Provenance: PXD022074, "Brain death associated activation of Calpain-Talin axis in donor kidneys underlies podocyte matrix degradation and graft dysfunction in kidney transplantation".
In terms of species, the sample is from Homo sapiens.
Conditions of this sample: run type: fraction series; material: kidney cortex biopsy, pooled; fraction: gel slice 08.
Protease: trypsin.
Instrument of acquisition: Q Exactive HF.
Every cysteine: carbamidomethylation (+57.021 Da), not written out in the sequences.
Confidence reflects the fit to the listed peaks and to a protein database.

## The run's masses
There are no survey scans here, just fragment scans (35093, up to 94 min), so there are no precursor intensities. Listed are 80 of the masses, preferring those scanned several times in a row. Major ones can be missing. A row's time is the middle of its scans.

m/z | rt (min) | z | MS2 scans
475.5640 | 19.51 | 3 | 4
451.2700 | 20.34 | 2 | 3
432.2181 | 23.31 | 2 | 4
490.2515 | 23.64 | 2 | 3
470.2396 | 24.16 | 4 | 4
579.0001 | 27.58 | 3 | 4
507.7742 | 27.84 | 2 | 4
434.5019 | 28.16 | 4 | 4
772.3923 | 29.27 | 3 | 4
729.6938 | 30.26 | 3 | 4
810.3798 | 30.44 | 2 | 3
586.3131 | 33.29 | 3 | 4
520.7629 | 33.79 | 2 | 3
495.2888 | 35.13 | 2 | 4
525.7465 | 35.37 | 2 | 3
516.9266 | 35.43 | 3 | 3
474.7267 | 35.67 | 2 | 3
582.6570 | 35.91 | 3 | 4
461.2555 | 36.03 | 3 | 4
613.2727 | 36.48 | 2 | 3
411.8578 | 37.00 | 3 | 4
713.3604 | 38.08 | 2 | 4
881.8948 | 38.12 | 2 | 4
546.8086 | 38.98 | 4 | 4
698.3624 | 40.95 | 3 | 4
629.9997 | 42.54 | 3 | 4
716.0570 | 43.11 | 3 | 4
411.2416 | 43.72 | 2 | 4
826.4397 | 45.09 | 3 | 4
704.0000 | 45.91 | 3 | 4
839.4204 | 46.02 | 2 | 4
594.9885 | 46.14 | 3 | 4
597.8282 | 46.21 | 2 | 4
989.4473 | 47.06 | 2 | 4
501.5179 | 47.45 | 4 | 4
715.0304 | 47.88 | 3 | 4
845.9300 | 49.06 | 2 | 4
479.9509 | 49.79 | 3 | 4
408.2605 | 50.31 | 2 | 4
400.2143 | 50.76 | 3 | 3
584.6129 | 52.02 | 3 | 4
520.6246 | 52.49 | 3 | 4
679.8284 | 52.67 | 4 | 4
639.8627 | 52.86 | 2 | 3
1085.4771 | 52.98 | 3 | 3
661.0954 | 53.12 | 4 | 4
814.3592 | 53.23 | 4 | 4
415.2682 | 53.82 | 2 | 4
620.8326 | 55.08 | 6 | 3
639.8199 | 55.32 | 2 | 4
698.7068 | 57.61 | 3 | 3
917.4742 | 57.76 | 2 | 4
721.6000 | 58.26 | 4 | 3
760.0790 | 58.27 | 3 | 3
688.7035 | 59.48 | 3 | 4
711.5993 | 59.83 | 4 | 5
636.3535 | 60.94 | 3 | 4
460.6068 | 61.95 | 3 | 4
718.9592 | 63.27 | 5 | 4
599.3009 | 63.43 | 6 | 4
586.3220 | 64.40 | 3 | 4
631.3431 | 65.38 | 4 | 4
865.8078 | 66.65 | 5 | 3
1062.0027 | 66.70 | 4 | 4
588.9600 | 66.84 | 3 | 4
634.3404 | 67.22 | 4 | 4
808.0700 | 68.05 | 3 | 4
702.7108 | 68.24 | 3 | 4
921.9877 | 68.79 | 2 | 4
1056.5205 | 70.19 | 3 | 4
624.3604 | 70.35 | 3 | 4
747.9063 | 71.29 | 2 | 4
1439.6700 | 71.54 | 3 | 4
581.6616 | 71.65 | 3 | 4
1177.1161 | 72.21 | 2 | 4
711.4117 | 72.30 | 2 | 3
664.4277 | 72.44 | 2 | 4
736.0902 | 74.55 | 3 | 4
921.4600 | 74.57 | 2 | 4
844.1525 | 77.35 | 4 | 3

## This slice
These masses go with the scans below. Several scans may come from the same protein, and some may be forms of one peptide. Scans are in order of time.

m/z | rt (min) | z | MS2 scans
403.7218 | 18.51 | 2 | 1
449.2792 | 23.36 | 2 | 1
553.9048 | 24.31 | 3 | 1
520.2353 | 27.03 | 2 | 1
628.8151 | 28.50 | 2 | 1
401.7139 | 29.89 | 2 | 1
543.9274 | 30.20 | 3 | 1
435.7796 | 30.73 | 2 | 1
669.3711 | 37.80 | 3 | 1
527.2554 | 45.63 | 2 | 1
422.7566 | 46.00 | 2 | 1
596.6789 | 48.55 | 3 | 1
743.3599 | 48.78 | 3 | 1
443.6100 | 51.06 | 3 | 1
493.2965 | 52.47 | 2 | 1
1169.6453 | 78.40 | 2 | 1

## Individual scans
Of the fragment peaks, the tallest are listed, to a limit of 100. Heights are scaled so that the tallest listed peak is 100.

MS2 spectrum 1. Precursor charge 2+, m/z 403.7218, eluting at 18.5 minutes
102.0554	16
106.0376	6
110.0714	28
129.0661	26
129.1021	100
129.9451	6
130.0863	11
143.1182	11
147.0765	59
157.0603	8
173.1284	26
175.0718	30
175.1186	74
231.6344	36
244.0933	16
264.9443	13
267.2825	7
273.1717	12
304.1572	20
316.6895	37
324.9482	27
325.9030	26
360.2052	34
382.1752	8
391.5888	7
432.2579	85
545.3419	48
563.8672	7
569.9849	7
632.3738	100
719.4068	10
Peak identities: 175.12 is y1 +R; 304.16 is y2 +E; 432.26 is y3 +K; 545.34 is y4 +L; 273.17 is y4²⁺; 632.37 is y5 +S; 316.69 is y5²⁺; 719.41 is y6 +S; 360.21 is y6²⁺; 175.07 is b2 +SS; 157.06 is b2-H2O; 244.09 is b3-H2O; 147.08 is a2; 102.06 is E immonium
Sequence: SSSLKER
Confidence in the match: secure, 99%
Protein: LIM domain and actin-binding protein 1 (LIMA1, Q9UHB6)

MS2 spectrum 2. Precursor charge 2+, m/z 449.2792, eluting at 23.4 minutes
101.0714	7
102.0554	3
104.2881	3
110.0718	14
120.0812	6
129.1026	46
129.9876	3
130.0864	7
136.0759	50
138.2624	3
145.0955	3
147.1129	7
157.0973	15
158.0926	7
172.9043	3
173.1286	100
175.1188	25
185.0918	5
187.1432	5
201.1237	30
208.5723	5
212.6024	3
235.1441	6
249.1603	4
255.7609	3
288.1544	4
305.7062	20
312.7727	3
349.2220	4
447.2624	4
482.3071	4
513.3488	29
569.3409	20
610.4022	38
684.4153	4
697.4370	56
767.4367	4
Peak identities: 147.11 is y1 +K; 513.35 is y4 +PIR; 610.40 is y5 +P; 305.71 is y5²⁺; 697.44 is y6 +S; 349.22 is y6²⁺; 201.12 is b2 +TV; 288.15 is b3 +S; 129.10 is y1-H2O; 130.09 is y1-NH3; 173.13 is a2; 157.10 is internal SP-CO; 185.09 is internal SP
Sequence: TVSPPIRK
Confidence in the match: probable, 95%
Protein: LIM domain and actin-binding protein 1 (LIMA1, Q9UHB6)

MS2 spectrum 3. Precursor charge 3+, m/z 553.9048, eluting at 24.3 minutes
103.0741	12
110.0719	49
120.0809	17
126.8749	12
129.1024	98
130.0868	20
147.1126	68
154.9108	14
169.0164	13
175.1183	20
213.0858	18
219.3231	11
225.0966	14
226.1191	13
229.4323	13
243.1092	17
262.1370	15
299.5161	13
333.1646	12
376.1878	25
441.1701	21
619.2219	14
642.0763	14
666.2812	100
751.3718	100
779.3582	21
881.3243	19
Peak identities: 243.11 is y2 +HS; 881.32 is y8; 441.17 is y8²⁺; 666.28 is b6; 779.36 is b7 +I; 225.10 is y2-H2O; 751.37 is a7; 110.07 is H immonium
Sequence: SYRDSGIPDSDHSHS
Confidence in the match: uncertain, 60%
Other possibilities: anything else (uncertain, 40%)
Protein: Leucine-rich repeat transmembrane protein FLRT3 (FLRT3, Q9NZU0), if the peptide is right

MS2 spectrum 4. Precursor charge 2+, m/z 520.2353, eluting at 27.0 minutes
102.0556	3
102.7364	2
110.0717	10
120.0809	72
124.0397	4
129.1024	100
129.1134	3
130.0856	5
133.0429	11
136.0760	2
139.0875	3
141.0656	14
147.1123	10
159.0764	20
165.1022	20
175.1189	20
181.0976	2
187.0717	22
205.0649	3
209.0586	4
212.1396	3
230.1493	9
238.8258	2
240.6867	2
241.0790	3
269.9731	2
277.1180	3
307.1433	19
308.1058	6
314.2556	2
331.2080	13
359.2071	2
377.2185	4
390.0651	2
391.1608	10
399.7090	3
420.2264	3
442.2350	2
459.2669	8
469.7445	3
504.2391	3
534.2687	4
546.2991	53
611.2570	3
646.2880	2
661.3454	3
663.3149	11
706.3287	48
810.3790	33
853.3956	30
Peak identities: 175.12 is y1 +R; 331.21 is y3 +GV; 459.27 is y4 +Q; 546.30 is y5 +S; 706.33 is y6 +C; 853.40 is y7 +F; 187.07 is b2 +GE; 159.08 is a2; 277.12 is internal EF; 308.11 is internal FC; 102.06 is E immonium; 120.08 is F immonium; 129.11 is R immonium; 133.04 is C(cam) immonium
Sequence: GEFCSQGVR
Confidence in the match: secure, 99%
Protein: Vacuolar protein sorting-associated protein 51 homolog (VPS51, Q9UID3)
Another precursor seems to contribute: TKFENLCK (2+), giving 147.11 is y1; 230.15 is b2; 307.14 is y2; 377.22 is b3; 420.23 is y3; 534.27 is y4; 663.31 is y5; 810.38 is y6

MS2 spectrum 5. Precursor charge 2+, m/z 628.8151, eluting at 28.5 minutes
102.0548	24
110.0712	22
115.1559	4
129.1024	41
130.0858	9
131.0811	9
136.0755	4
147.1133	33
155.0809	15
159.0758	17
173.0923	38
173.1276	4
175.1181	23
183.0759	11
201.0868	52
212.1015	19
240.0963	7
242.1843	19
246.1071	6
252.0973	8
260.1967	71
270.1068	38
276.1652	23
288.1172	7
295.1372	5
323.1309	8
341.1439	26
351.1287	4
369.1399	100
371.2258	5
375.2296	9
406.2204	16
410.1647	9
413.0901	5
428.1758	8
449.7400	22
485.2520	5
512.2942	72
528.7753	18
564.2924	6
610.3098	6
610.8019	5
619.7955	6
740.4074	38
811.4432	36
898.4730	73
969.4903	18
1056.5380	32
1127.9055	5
Peak identities: 175.12 is y1 +R; 276.17 is y2 +T; 375.23 is y3 +V; 512.29 is y4 +H; 740.41 is y6 +LD; 811.44 is y7 +A; 406.22 is y7²⁺; 898.47 is y8 +S; 449.74 is y8²⁺; 485.25 is y9²⁺ +A; 1056.54 is y10 +S; 528.78 is y10²⁺; 564.29 is y11²⁺ +A; 201.09 is b2 +EA; 288.12 is b3 +S; 183.08 is b2-H2O; 270.11 is b3-H2O; 341.14 is b4-H2O; 428.18 is b5-H2O; 102.05 is a1; 173.09 is a2; 131.08 is internal AS-CO; 159.08 is internal AS; 246.11 is internal SAS; 110.07 is H immonium
Sequence: EASASALDHVTR
Confidence in the match: secure, 99%
Protein: Exocyst complex component 3-like protein 2 (EXOC3L2, Q2M3D2)

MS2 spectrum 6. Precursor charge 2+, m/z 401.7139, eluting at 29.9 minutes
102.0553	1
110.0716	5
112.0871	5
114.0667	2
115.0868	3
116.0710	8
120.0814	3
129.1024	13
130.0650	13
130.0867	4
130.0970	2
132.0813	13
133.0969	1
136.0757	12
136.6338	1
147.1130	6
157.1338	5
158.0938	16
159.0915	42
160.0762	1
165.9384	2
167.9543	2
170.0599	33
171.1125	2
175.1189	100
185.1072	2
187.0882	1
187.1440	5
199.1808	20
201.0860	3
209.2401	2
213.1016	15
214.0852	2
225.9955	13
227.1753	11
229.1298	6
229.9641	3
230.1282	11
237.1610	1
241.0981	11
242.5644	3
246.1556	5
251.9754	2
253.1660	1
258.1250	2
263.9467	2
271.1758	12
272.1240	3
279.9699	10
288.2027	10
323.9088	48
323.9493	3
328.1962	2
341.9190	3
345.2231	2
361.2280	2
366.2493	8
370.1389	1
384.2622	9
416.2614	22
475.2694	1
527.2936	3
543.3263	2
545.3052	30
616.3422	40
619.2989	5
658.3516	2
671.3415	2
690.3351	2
Peak identities: 175.12 is y1 +R; 246.16 is y2 +A; 345.22 is y3 +V; 416.26 is y4 +A; 545.31 is y5 +E; 616.34 is y6 +A; 258.13 is b2 +WA; 158.09 is y1-NH3; 229.13 is y2-NH3; 328.20 is y3-NH3; 527.29 is y5-H2O; 230.13 is a2; 171.11 is internal AV; 201.09 is internal AE; 272.12 is internal AEA; 102.06 is E immonium; 112.09 is R-NH3 immonium; 159.09 is W immonium
Sequence: WAEAVAR
Confidence in the match: secure, 99%
Protein: Exocyst complex component 3-like protein 2 (EXOC3L2, Q2M3D2)

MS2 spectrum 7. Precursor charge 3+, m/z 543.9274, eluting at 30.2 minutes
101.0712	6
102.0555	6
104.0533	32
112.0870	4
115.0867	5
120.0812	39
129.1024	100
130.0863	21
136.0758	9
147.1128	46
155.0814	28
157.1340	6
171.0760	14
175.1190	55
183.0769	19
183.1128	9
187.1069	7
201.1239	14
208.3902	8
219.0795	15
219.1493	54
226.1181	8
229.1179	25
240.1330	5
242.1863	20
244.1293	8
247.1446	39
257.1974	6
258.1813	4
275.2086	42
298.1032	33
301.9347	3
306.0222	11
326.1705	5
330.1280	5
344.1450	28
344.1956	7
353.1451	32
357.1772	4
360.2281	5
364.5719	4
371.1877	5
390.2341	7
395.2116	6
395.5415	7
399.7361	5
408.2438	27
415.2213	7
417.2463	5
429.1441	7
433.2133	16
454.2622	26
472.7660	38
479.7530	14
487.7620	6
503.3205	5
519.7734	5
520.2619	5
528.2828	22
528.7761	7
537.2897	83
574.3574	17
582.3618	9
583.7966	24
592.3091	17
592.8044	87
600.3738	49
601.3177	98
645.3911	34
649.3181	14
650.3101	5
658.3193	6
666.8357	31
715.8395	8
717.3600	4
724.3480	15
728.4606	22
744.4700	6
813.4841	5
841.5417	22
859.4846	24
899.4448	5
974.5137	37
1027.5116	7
Peak identities: 175.12 is y1 +R; 417.25 is y3 +IE; 344.20 is y5²⁺ +NR; 408.24 is y6²⁺ +K; 472.77 is y7²⁺ +E; 537.29 is y8²⁺ +E; 601.32 is y9²⁺ +Q; 666.84 is y10²⁺ +M; 724.35 is y11²⁺ +D; 183.08 is b2 +[Gln->pyro-Glu]-QA; 298.10 is b3 +D; 429.14 is b4 +M; 399.74 is y6-NH3²⁺; 528.28 is y8-H2O²⁺; 528.78 is y8-NH3²⁺; 592.31 is y9-H2O²⁺; 592.80 is y9-NH3²⁺; 658.32 is y10-NH3²⁺; 715.84 is y11-NH3²⁺; 155.08 is a2; 101.07 is Q immonium; 102.06 is E immonium; 104.05 is M immonium; 112.09 is R-NH3 immonium
Sequence: [Gln->pyro-Glu]-QADMQEEKNRIER
Confidence in the match: secure, 99%
Protein: Puromycin-sensitive aminopeptidase (NPEPPS, P55786)
Another precursor seems to contribute: IDDVAALDKK (2+), giving 147.11 is y1; 229.12 is b2; 275.21 is y2; 344.15 is b3; 390.23 is y3; 503.32 is y4; 574.36 is y5; 645.39 is y6; 859.48 is y8; 974.51 is y9

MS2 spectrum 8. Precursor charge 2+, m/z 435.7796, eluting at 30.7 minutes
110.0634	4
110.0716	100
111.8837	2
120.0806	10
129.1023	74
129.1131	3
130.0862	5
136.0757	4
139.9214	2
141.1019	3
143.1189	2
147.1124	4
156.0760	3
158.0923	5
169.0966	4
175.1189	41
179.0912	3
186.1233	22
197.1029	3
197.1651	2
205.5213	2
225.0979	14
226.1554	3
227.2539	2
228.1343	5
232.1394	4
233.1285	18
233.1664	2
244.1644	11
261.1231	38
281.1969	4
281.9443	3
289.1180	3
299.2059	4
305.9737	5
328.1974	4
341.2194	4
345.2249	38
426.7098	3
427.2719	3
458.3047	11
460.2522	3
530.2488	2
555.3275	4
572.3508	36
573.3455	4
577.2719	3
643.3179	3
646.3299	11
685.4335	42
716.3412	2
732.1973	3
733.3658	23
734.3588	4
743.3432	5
Peak identities: 175.12 is y1 +R; 232.14 is y2 +G; 345.22 is y3 +I; 458.30 is y4 +L; 572.35 is y5 +N; 685.43 is y6 +I; 186.12 is b2 +GK; 299.21 is b3 +I; 158.09 is y1-NH3; 328.20 is y3-NH3; 555.33 is y5-NH3; 169.10 is b2-NH3; 281.20 is b3-H2O; 427.27 is prec-NH3²⁺; 341.22 is internal INL; 129.11 is R immonium
Sequence: GKINLIGR
Confidence in the match: secure, 99%
Protein: Cullin-5 (CUL5, Q93034)

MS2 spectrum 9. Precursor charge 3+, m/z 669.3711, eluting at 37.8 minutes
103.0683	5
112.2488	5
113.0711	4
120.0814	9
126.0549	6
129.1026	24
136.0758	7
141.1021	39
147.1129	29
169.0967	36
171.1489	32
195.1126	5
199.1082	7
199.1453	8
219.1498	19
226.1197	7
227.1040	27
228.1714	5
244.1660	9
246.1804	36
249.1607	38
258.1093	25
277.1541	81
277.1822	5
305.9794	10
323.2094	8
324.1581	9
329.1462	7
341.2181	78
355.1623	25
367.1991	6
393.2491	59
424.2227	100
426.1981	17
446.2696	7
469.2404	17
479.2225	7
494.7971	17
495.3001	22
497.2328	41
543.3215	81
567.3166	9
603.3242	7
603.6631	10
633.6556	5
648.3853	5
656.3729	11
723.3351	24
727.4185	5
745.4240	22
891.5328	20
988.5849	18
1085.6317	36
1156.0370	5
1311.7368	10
Peak identities: 147.11 is y1 +K; 244.17 is y2 +P; 341.22 is y3 +P; 567.32 is y5 +PE; 891.53 is y8 +PKV; 446.27 is y8²⁺; 988.58 is y9 +P; 494.80 is y9²⁺; 1085.63 is y10 +P; 543.32 is y10²⁺; 1311.74 is y12 +PE; 656.37 is y12²⁺; 727.42 is y14²⁺ +AA; 603.32 is y18³⁺; 199.15 is b2 +VV; 129.10 is y1-H2O; 323.21 is y3-H2O; 171.15 is a2; 226.12 is internal PAG; 258.11 is internal AGE; 324.16 is internal PEP; 329.15 is internal AGEA; 355.16 is internal PAGE; 426.20 is internal PAGEA; 603.66 is y18³⁺ 13C
Sequence: VVPAGEAAPEPPPKVPEPPK
Confidence in the match: secure, 99%
Protein: Exocyst complex component 3-like protein 2 (EXOC3L2, Q2M3D2)

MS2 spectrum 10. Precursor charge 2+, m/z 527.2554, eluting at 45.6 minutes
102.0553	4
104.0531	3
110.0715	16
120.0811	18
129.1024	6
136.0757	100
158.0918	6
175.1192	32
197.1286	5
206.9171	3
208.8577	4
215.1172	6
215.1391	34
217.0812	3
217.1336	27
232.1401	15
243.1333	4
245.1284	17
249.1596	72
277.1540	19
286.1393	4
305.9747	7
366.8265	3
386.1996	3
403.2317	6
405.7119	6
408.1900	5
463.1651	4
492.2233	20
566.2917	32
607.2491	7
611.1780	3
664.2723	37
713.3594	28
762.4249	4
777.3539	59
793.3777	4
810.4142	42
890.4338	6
Peak identities: 175.12 is y1 +R; 232.14 is y2 +G; 492.22 is y4 +ME; 607.25 is y5 +D; 664.27 is y6 +G; 777.35 is y7 +L; 890.43 is y8 +L; 277.15 is b2 +YL; 158.09 is y1-NH3; 249.16 is a2; 286.14 is internal LGD; 102.06 is E immonium; 104.05 is M immonium; 136.08 is Y immonium
Sequence: YLLGDMEGR
Confidence in the match: secure, 99%
Protein: DNA damage-binding protein 1 (DDB1, Q16531)

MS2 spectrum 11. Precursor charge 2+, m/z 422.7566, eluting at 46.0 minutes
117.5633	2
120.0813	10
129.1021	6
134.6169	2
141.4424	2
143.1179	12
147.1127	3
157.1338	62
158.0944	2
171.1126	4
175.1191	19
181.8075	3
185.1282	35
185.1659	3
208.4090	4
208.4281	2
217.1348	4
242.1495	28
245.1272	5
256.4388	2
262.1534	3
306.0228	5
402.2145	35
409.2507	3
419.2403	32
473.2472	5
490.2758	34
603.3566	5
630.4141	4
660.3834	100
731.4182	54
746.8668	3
Peak identities: 175.12 is y1 +R; 419.24 is y3 +PF; 490.28 is y4 +A; 603.36 is y5 +L; 660.38 is y6 +G; 731.42 is y7 +A; 185.13 is b2 +LA; 242.15 is b3 +G; 158.09 is y1-NH3; 402.21 is y3-NH3; 473.25 is y4-NH3; 157.13 is a2; 143.12 is internal GL-CO; 171.11 is internal GL; 217.13 is internal PF-CO; 245.13 is internal PF; 120.08 is F immonium
Sequence: LAGLAPFR
Confidence in the match: secure, 99%
Protein: Exocyst complex component 3-like protein 2 (EXOC3L2, Q2M3D2)

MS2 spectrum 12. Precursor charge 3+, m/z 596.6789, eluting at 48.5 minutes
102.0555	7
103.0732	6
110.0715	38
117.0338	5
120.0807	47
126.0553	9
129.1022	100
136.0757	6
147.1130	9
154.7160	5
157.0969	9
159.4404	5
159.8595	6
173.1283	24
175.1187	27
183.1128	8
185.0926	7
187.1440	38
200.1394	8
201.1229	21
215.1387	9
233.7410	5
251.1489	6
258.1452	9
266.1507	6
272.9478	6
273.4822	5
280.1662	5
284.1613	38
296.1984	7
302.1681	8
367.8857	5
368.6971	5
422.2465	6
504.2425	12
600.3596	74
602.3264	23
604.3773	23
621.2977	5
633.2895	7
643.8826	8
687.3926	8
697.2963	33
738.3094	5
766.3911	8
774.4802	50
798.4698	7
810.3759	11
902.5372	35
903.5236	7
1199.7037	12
Peak identities: 175.12 is y1 +R; 604.38 is y5; 774.48 is y7 +GL; 902.54 is y8 +Q; 1199.70 is y11 +PSL; 600.36 is y11²⁺; 643.88 is y12²⁺ +S; 687.39 is y13²⁺ +S; 201.12 is b2 +IS; 302.17 is b3 +T; 200.14 is y3-NH3²⁺; 183.11 is b2-H2O; 284.16 is b3-H2O; 173.13 is a2; 157.10 is internal SP-CO; 185.09 is internal SP; 187.14 is internal TI-CO; 215.14 is internal TI
Sequence: ISTISSPSLQGLTSLKR
Confidence in the match: secure, 99%
Protein: Leucine-rich repeat transmembrane protein FLRT3 (FLRT3, Q9NZU0)

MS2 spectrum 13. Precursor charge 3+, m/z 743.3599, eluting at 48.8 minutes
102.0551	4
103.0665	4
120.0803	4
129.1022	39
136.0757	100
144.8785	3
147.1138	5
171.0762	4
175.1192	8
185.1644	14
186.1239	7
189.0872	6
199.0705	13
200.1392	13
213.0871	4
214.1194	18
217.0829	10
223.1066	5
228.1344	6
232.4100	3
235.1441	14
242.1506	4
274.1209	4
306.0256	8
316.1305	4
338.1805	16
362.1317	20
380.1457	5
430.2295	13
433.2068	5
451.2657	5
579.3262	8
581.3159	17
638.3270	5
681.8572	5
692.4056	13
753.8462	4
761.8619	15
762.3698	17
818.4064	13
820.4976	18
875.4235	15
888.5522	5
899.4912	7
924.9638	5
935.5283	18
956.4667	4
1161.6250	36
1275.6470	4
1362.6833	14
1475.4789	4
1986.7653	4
Peak identities: 175.12 is y1 +R; 338.18 is y2 +Y; 451.27 is y3 +I; 579.33 is y4 +Q; 692.41 is y5 +L; 820.50 is y6 +K; 935.53 is y7 +D; 1161.63 is y9 +PE; 581.32 is y9²⁺; 1275.65 is y10 +N; 638.33 is y10²⁺; 1362.68 is y11 +S; 681.86 is y11²⁺; 761.86 is y12²⁺ +C; 818.41 is y13²⁺ +L; 875.42 is y14²⁺ +N; 924.96 is y15²⁺ +V; 217.08 is b2 +ES; 380.15 is b3 +Y; 199.07 is b2-H2O; 362.13 is b3-H2O; 102.06 is a1; 189.09 is a2; 186.12 is internal VN-CO; 200.14 is internal NL-CO; 214.12 is internal VN; 228.13 is internal NL; 242.15 is internal LQ; 274.12 is internal LC; 136.08 is Y immonium; 762.37 is y12²⁺ 13C
Sequence: ESYVNLCSNPEDKLQIYR
Confidence in the match: secure, 99%
Protein: Cullin-5 (CUL5, Q93034)

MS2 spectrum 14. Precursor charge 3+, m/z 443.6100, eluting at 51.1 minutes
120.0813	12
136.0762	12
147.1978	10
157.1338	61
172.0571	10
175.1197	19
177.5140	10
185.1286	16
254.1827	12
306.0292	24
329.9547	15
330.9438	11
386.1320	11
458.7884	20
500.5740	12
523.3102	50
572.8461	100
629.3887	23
Peak identities: 175.12 is y1 +R; 458.79 is y7²⁺; 523.31 is y8²⁺ +E; 572.85 is y9²⁺ +V; 629.39 is y10²⁺ +L; 185.13 is b2 +AL; 157.13 is a2; 136.08 is Y immonium
Sequence: ALVEYVRPLLR
Confidence in the match: probable, 90%
Protein: Exocyst complex component 3-like protein 2 (EXOC3L2, Q2M3D2)

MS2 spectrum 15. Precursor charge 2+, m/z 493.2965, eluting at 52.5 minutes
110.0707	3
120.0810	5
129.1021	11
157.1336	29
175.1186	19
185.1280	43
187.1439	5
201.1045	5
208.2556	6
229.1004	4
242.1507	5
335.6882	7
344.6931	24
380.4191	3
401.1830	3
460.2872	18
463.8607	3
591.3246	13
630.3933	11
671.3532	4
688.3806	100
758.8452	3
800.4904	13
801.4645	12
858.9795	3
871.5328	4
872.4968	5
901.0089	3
Peak identities: 175.12 is y1 +R; 460.29 is y4 +TAL; 591.32 is y5 +M; 688.38 is y6 +P; 344.69 is y6²⁺; 801.46 is y7 +L; 872.50 is y8 +A; 185.13 is b2 +LA; 671.35 is y6-NH3; 335.69 is y6-H2O²⁺; 157.13 is a2; 201.10 is internal PM-CO; 229.10 is internal PM; 401.18 is internal PMTA
Sequence: LALPMTALR
Confidence in the match: secure, 99%
Protein: Leucine-rich repeat transmembrane protein FLRT3 (FLRT3, Q9NZU0)

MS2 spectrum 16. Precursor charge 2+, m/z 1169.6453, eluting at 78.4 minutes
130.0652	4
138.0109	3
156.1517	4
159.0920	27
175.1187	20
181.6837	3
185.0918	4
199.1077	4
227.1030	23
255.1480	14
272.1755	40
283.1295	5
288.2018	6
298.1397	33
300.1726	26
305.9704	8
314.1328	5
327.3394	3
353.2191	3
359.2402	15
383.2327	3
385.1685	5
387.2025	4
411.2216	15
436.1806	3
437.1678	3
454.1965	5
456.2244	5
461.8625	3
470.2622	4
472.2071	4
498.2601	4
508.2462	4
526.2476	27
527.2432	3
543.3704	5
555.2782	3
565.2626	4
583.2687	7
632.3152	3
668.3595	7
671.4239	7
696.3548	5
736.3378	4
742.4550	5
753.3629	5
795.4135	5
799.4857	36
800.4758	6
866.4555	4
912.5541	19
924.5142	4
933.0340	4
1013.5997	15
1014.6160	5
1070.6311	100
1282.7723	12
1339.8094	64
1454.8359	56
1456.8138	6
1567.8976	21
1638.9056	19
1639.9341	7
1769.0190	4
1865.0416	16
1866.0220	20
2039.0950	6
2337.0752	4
Peak identities: 175.12 is y1 +R; 288.20 is y2 +L; 359.24 is y3 +A; 543.37 is y5 +AL; 671.42 is y6 +Q; 742.46 is y7 +A; 799.49 is y8 +G; 912.55 is y9 +L; 1013.60 is y10 +T; 1070.63 is y11 +G; 1282.77 is y13 +IV; 1339.81 is y14 +G; 1454.84 is y15 +D; 1567.90 is y16 +L; 1865.04 is y19 +PEA; 933.03 is y19²⁺; 2039.10 is y21 +SS; 300.17 is b2 +WL; 387.20 is b3 +S; 924.51 is y19-NH3²⁺; 456.22 is b4-H2O; 753.36 is b7-H2O; 866.46 is b8-H2O; 272.18 is a2; 185.09 is internal SP; 199.11 is internal PE-CO; 227.10 is internal PE; 298.14 is internal PEA; 314.13 is internal SPE; 385.17 is internal SPEA; 411.22 is internal PEAL; 526.25 is internal PEALD; 583.27 is internal PEALDG; 159.09 is W immonium
Sequence: WLSSPEALDGIVGTLGAQALALR
Confidence in the match: secure, 99%
Protein: Exocyst complex component 3-like protein 2 (EXOC3L2, Q2M3D2)

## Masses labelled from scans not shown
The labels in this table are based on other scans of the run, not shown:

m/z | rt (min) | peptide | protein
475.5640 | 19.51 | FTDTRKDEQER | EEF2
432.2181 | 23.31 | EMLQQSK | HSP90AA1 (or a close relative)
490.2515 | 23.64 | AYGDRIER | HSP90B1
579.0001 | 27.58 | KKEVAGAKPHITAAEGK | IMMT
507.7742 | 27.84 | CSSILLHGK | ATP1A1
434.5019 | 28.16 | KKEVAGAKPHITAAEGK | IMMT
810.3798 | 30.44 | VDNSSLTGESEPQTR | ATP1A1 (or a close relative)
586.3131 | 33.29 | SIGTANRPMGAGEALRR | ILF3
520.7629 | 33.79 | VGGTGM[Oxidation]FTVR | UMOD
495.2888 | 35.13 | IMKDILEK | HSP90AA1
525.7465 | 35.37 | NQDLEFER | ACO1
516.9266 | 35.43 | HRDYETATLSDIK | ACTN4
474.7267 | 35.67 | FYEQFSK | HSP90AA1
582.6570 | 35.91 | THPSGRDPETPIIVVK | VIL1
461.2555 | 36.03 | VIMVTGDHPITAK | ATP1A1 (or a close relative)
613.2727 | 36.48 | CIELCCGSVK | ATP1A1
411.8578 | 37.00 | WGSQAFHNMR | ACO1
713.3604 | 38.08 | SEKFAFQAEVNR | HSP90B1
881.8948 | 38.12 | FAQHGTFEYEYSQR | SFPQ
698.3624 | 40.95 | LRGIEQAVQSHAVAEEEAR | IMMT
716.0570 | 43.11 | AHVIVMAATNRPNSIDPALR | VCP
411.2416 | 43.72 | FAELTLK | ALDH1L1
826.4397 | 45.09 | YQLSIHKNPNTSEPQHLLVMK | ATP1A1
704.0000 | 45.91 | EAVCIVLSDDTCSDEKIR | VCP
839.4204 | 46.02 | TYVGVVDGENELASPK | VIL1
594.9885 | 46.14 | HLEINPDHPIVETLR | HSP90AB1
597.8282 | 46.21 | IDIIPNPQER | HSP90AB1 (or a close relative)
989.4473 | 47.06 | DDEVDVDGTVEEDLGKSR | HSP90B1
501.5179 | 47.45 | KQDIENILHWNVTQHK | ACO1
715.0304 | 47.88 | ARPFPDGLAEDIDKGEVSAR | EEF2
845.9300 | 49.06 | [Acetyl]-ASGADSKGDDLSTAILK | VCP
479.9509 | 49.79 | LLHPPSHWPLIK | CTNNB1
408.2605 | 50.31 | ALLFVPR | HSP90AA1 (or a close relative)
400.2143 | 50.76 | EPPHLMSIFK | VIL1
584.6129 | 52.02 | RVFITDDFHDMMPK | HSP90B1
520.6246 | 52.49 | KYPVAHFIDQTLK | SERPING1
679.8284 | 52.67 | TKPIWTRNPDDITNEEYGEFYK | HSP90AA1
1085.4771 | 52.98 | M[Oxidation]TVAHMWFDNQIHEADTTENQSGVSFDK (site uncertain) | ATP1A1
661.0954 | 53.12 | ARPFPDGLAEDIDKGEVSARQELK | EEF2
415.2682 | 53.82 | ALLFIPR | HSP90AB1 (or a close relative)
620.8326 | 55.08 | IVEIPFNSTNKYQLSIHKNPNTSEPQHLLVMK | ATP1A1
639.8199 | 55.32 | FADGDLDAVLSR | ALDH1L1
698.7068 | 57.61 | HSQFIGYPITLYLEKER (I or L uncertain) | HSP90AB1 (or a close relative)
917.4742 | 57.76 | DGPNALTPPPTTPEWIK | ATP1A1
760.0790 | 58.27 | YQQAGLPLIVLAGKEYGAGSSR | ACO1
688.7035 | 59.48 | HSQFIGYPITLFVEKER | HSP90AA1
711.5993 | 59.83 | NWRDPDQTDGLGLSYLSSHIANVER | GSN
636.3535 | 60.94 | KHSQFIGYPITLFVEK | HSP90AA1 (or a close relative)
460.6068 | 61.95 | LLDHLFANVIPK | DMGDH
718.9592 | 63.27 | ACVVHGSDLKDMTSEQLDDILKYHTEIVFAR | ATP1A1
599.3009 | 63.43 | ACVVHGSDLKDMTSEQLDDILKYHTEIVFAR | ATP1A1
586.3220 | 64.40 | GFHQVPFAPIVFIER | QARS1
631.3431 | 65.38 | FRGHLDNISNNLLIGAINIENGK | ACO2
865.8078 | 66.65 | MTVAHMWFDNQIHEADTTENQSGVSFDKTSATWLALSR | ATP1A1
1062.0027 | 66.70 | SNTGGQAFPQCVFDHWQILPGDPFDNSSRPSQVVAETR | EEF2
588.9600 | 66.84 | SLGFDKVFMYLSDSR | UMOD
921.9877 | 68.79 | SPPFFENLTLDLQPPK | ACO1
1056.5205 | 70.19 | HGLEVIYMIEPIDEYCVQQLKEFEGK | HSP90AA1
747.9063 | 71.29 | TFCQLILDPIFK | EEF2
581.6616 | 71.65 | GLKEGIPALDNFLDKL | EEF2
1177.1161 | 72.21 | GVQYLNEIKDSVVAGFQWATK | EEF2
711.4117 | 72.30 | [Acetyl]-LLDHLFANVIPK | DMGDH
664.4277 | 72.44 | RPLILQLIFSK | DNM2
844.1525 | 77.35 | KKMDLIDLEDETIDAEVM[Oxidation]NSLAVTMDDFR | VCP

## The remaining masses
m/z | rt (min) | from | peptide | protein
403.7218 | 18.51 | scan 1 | SSSLKER | LIMA1
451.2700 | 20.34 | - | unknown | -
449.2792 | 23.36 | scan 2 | TVSPPIRK | LIMA1
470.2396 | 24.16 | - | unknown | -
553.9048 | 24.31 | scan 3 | SYRDSGIPDSDHSHS (uncertain) | FLRT3, if the peptide is right
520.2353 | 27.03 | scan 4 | GEFCSQGVR | VPS51
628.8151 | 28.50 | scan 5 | EASASALDHVTR | EXOC3L2
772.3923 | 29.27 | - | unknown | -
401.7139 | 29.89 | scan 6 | WAEAVAR | EXOC3L2
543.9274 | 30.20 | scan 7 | [Gln->pyro-Glu]-QADMQEEKNRIER | NPEPPS
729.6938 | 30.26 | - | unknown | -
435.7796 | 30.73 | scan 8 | GKINLIGR | CUL5
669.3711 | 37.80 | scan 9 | VVPAGEAAPEPPPKVPEPPK | EXOC3L2
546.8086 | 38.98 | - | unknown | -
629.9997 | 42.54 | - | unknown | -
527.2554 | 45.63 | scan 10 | YLLGDMEGR | DDB1
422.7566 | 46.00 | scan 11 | LAGLAPFR | EXOC3L2
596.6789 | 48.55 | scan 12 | ISTISSPSLQGLTSLKR | FLRT3
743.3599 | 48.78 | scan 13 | ESYVNLCSNPEDKLQIYR | CUL5
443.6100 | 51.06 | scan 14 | ALVEYVRPLLR | EXOC3L2
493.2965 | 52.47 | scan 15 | LALPMTALR | FLRT3
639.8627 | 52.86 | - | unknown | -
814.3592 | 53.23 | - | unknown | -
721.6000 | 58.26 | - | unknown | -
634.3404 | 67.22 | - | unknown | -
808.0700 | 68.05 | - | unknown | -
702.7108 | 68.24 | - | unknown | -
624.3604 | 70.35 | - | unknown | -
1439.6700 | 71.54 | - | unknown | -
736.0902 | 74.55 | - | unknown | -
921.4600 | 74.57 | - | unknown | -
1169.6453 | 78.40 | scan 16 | WLSSPEALDGIVGTLGAQALALR | EXOC3L2

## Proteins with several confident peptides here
- Scans 1 and 2: 2 peptides of LIM domain and actin-binding protein 1 (LIMA1, Q9UHB6). These scans cover residues 581-587 and 607-614 of its 759 residues.
- Scans 5, 6, 9, 11, 14 and 16: 6 peptides of Exocyst complex component 3-like protein 2 (EXOC3L2, Q2M3D2). These scans cover residues 61-68, 149-168, 289-295, 547-558, 584-606 and 624-634 of its 802 residues.
- Scans 8 and 13: 2 peptides of Cullin-5 (CUL5, Q93034). These scans cover residues 182-199 and 684-691 of its 780 residues.
- Scans 12 and 15: 2 peptides of Leucine-rich repeat transmembrane protein FLRT3 (FLRT3, Q9NZU0). These scans cover residues 187-203 and 429-437 of its 649 residues. Scan 3 may belong here too.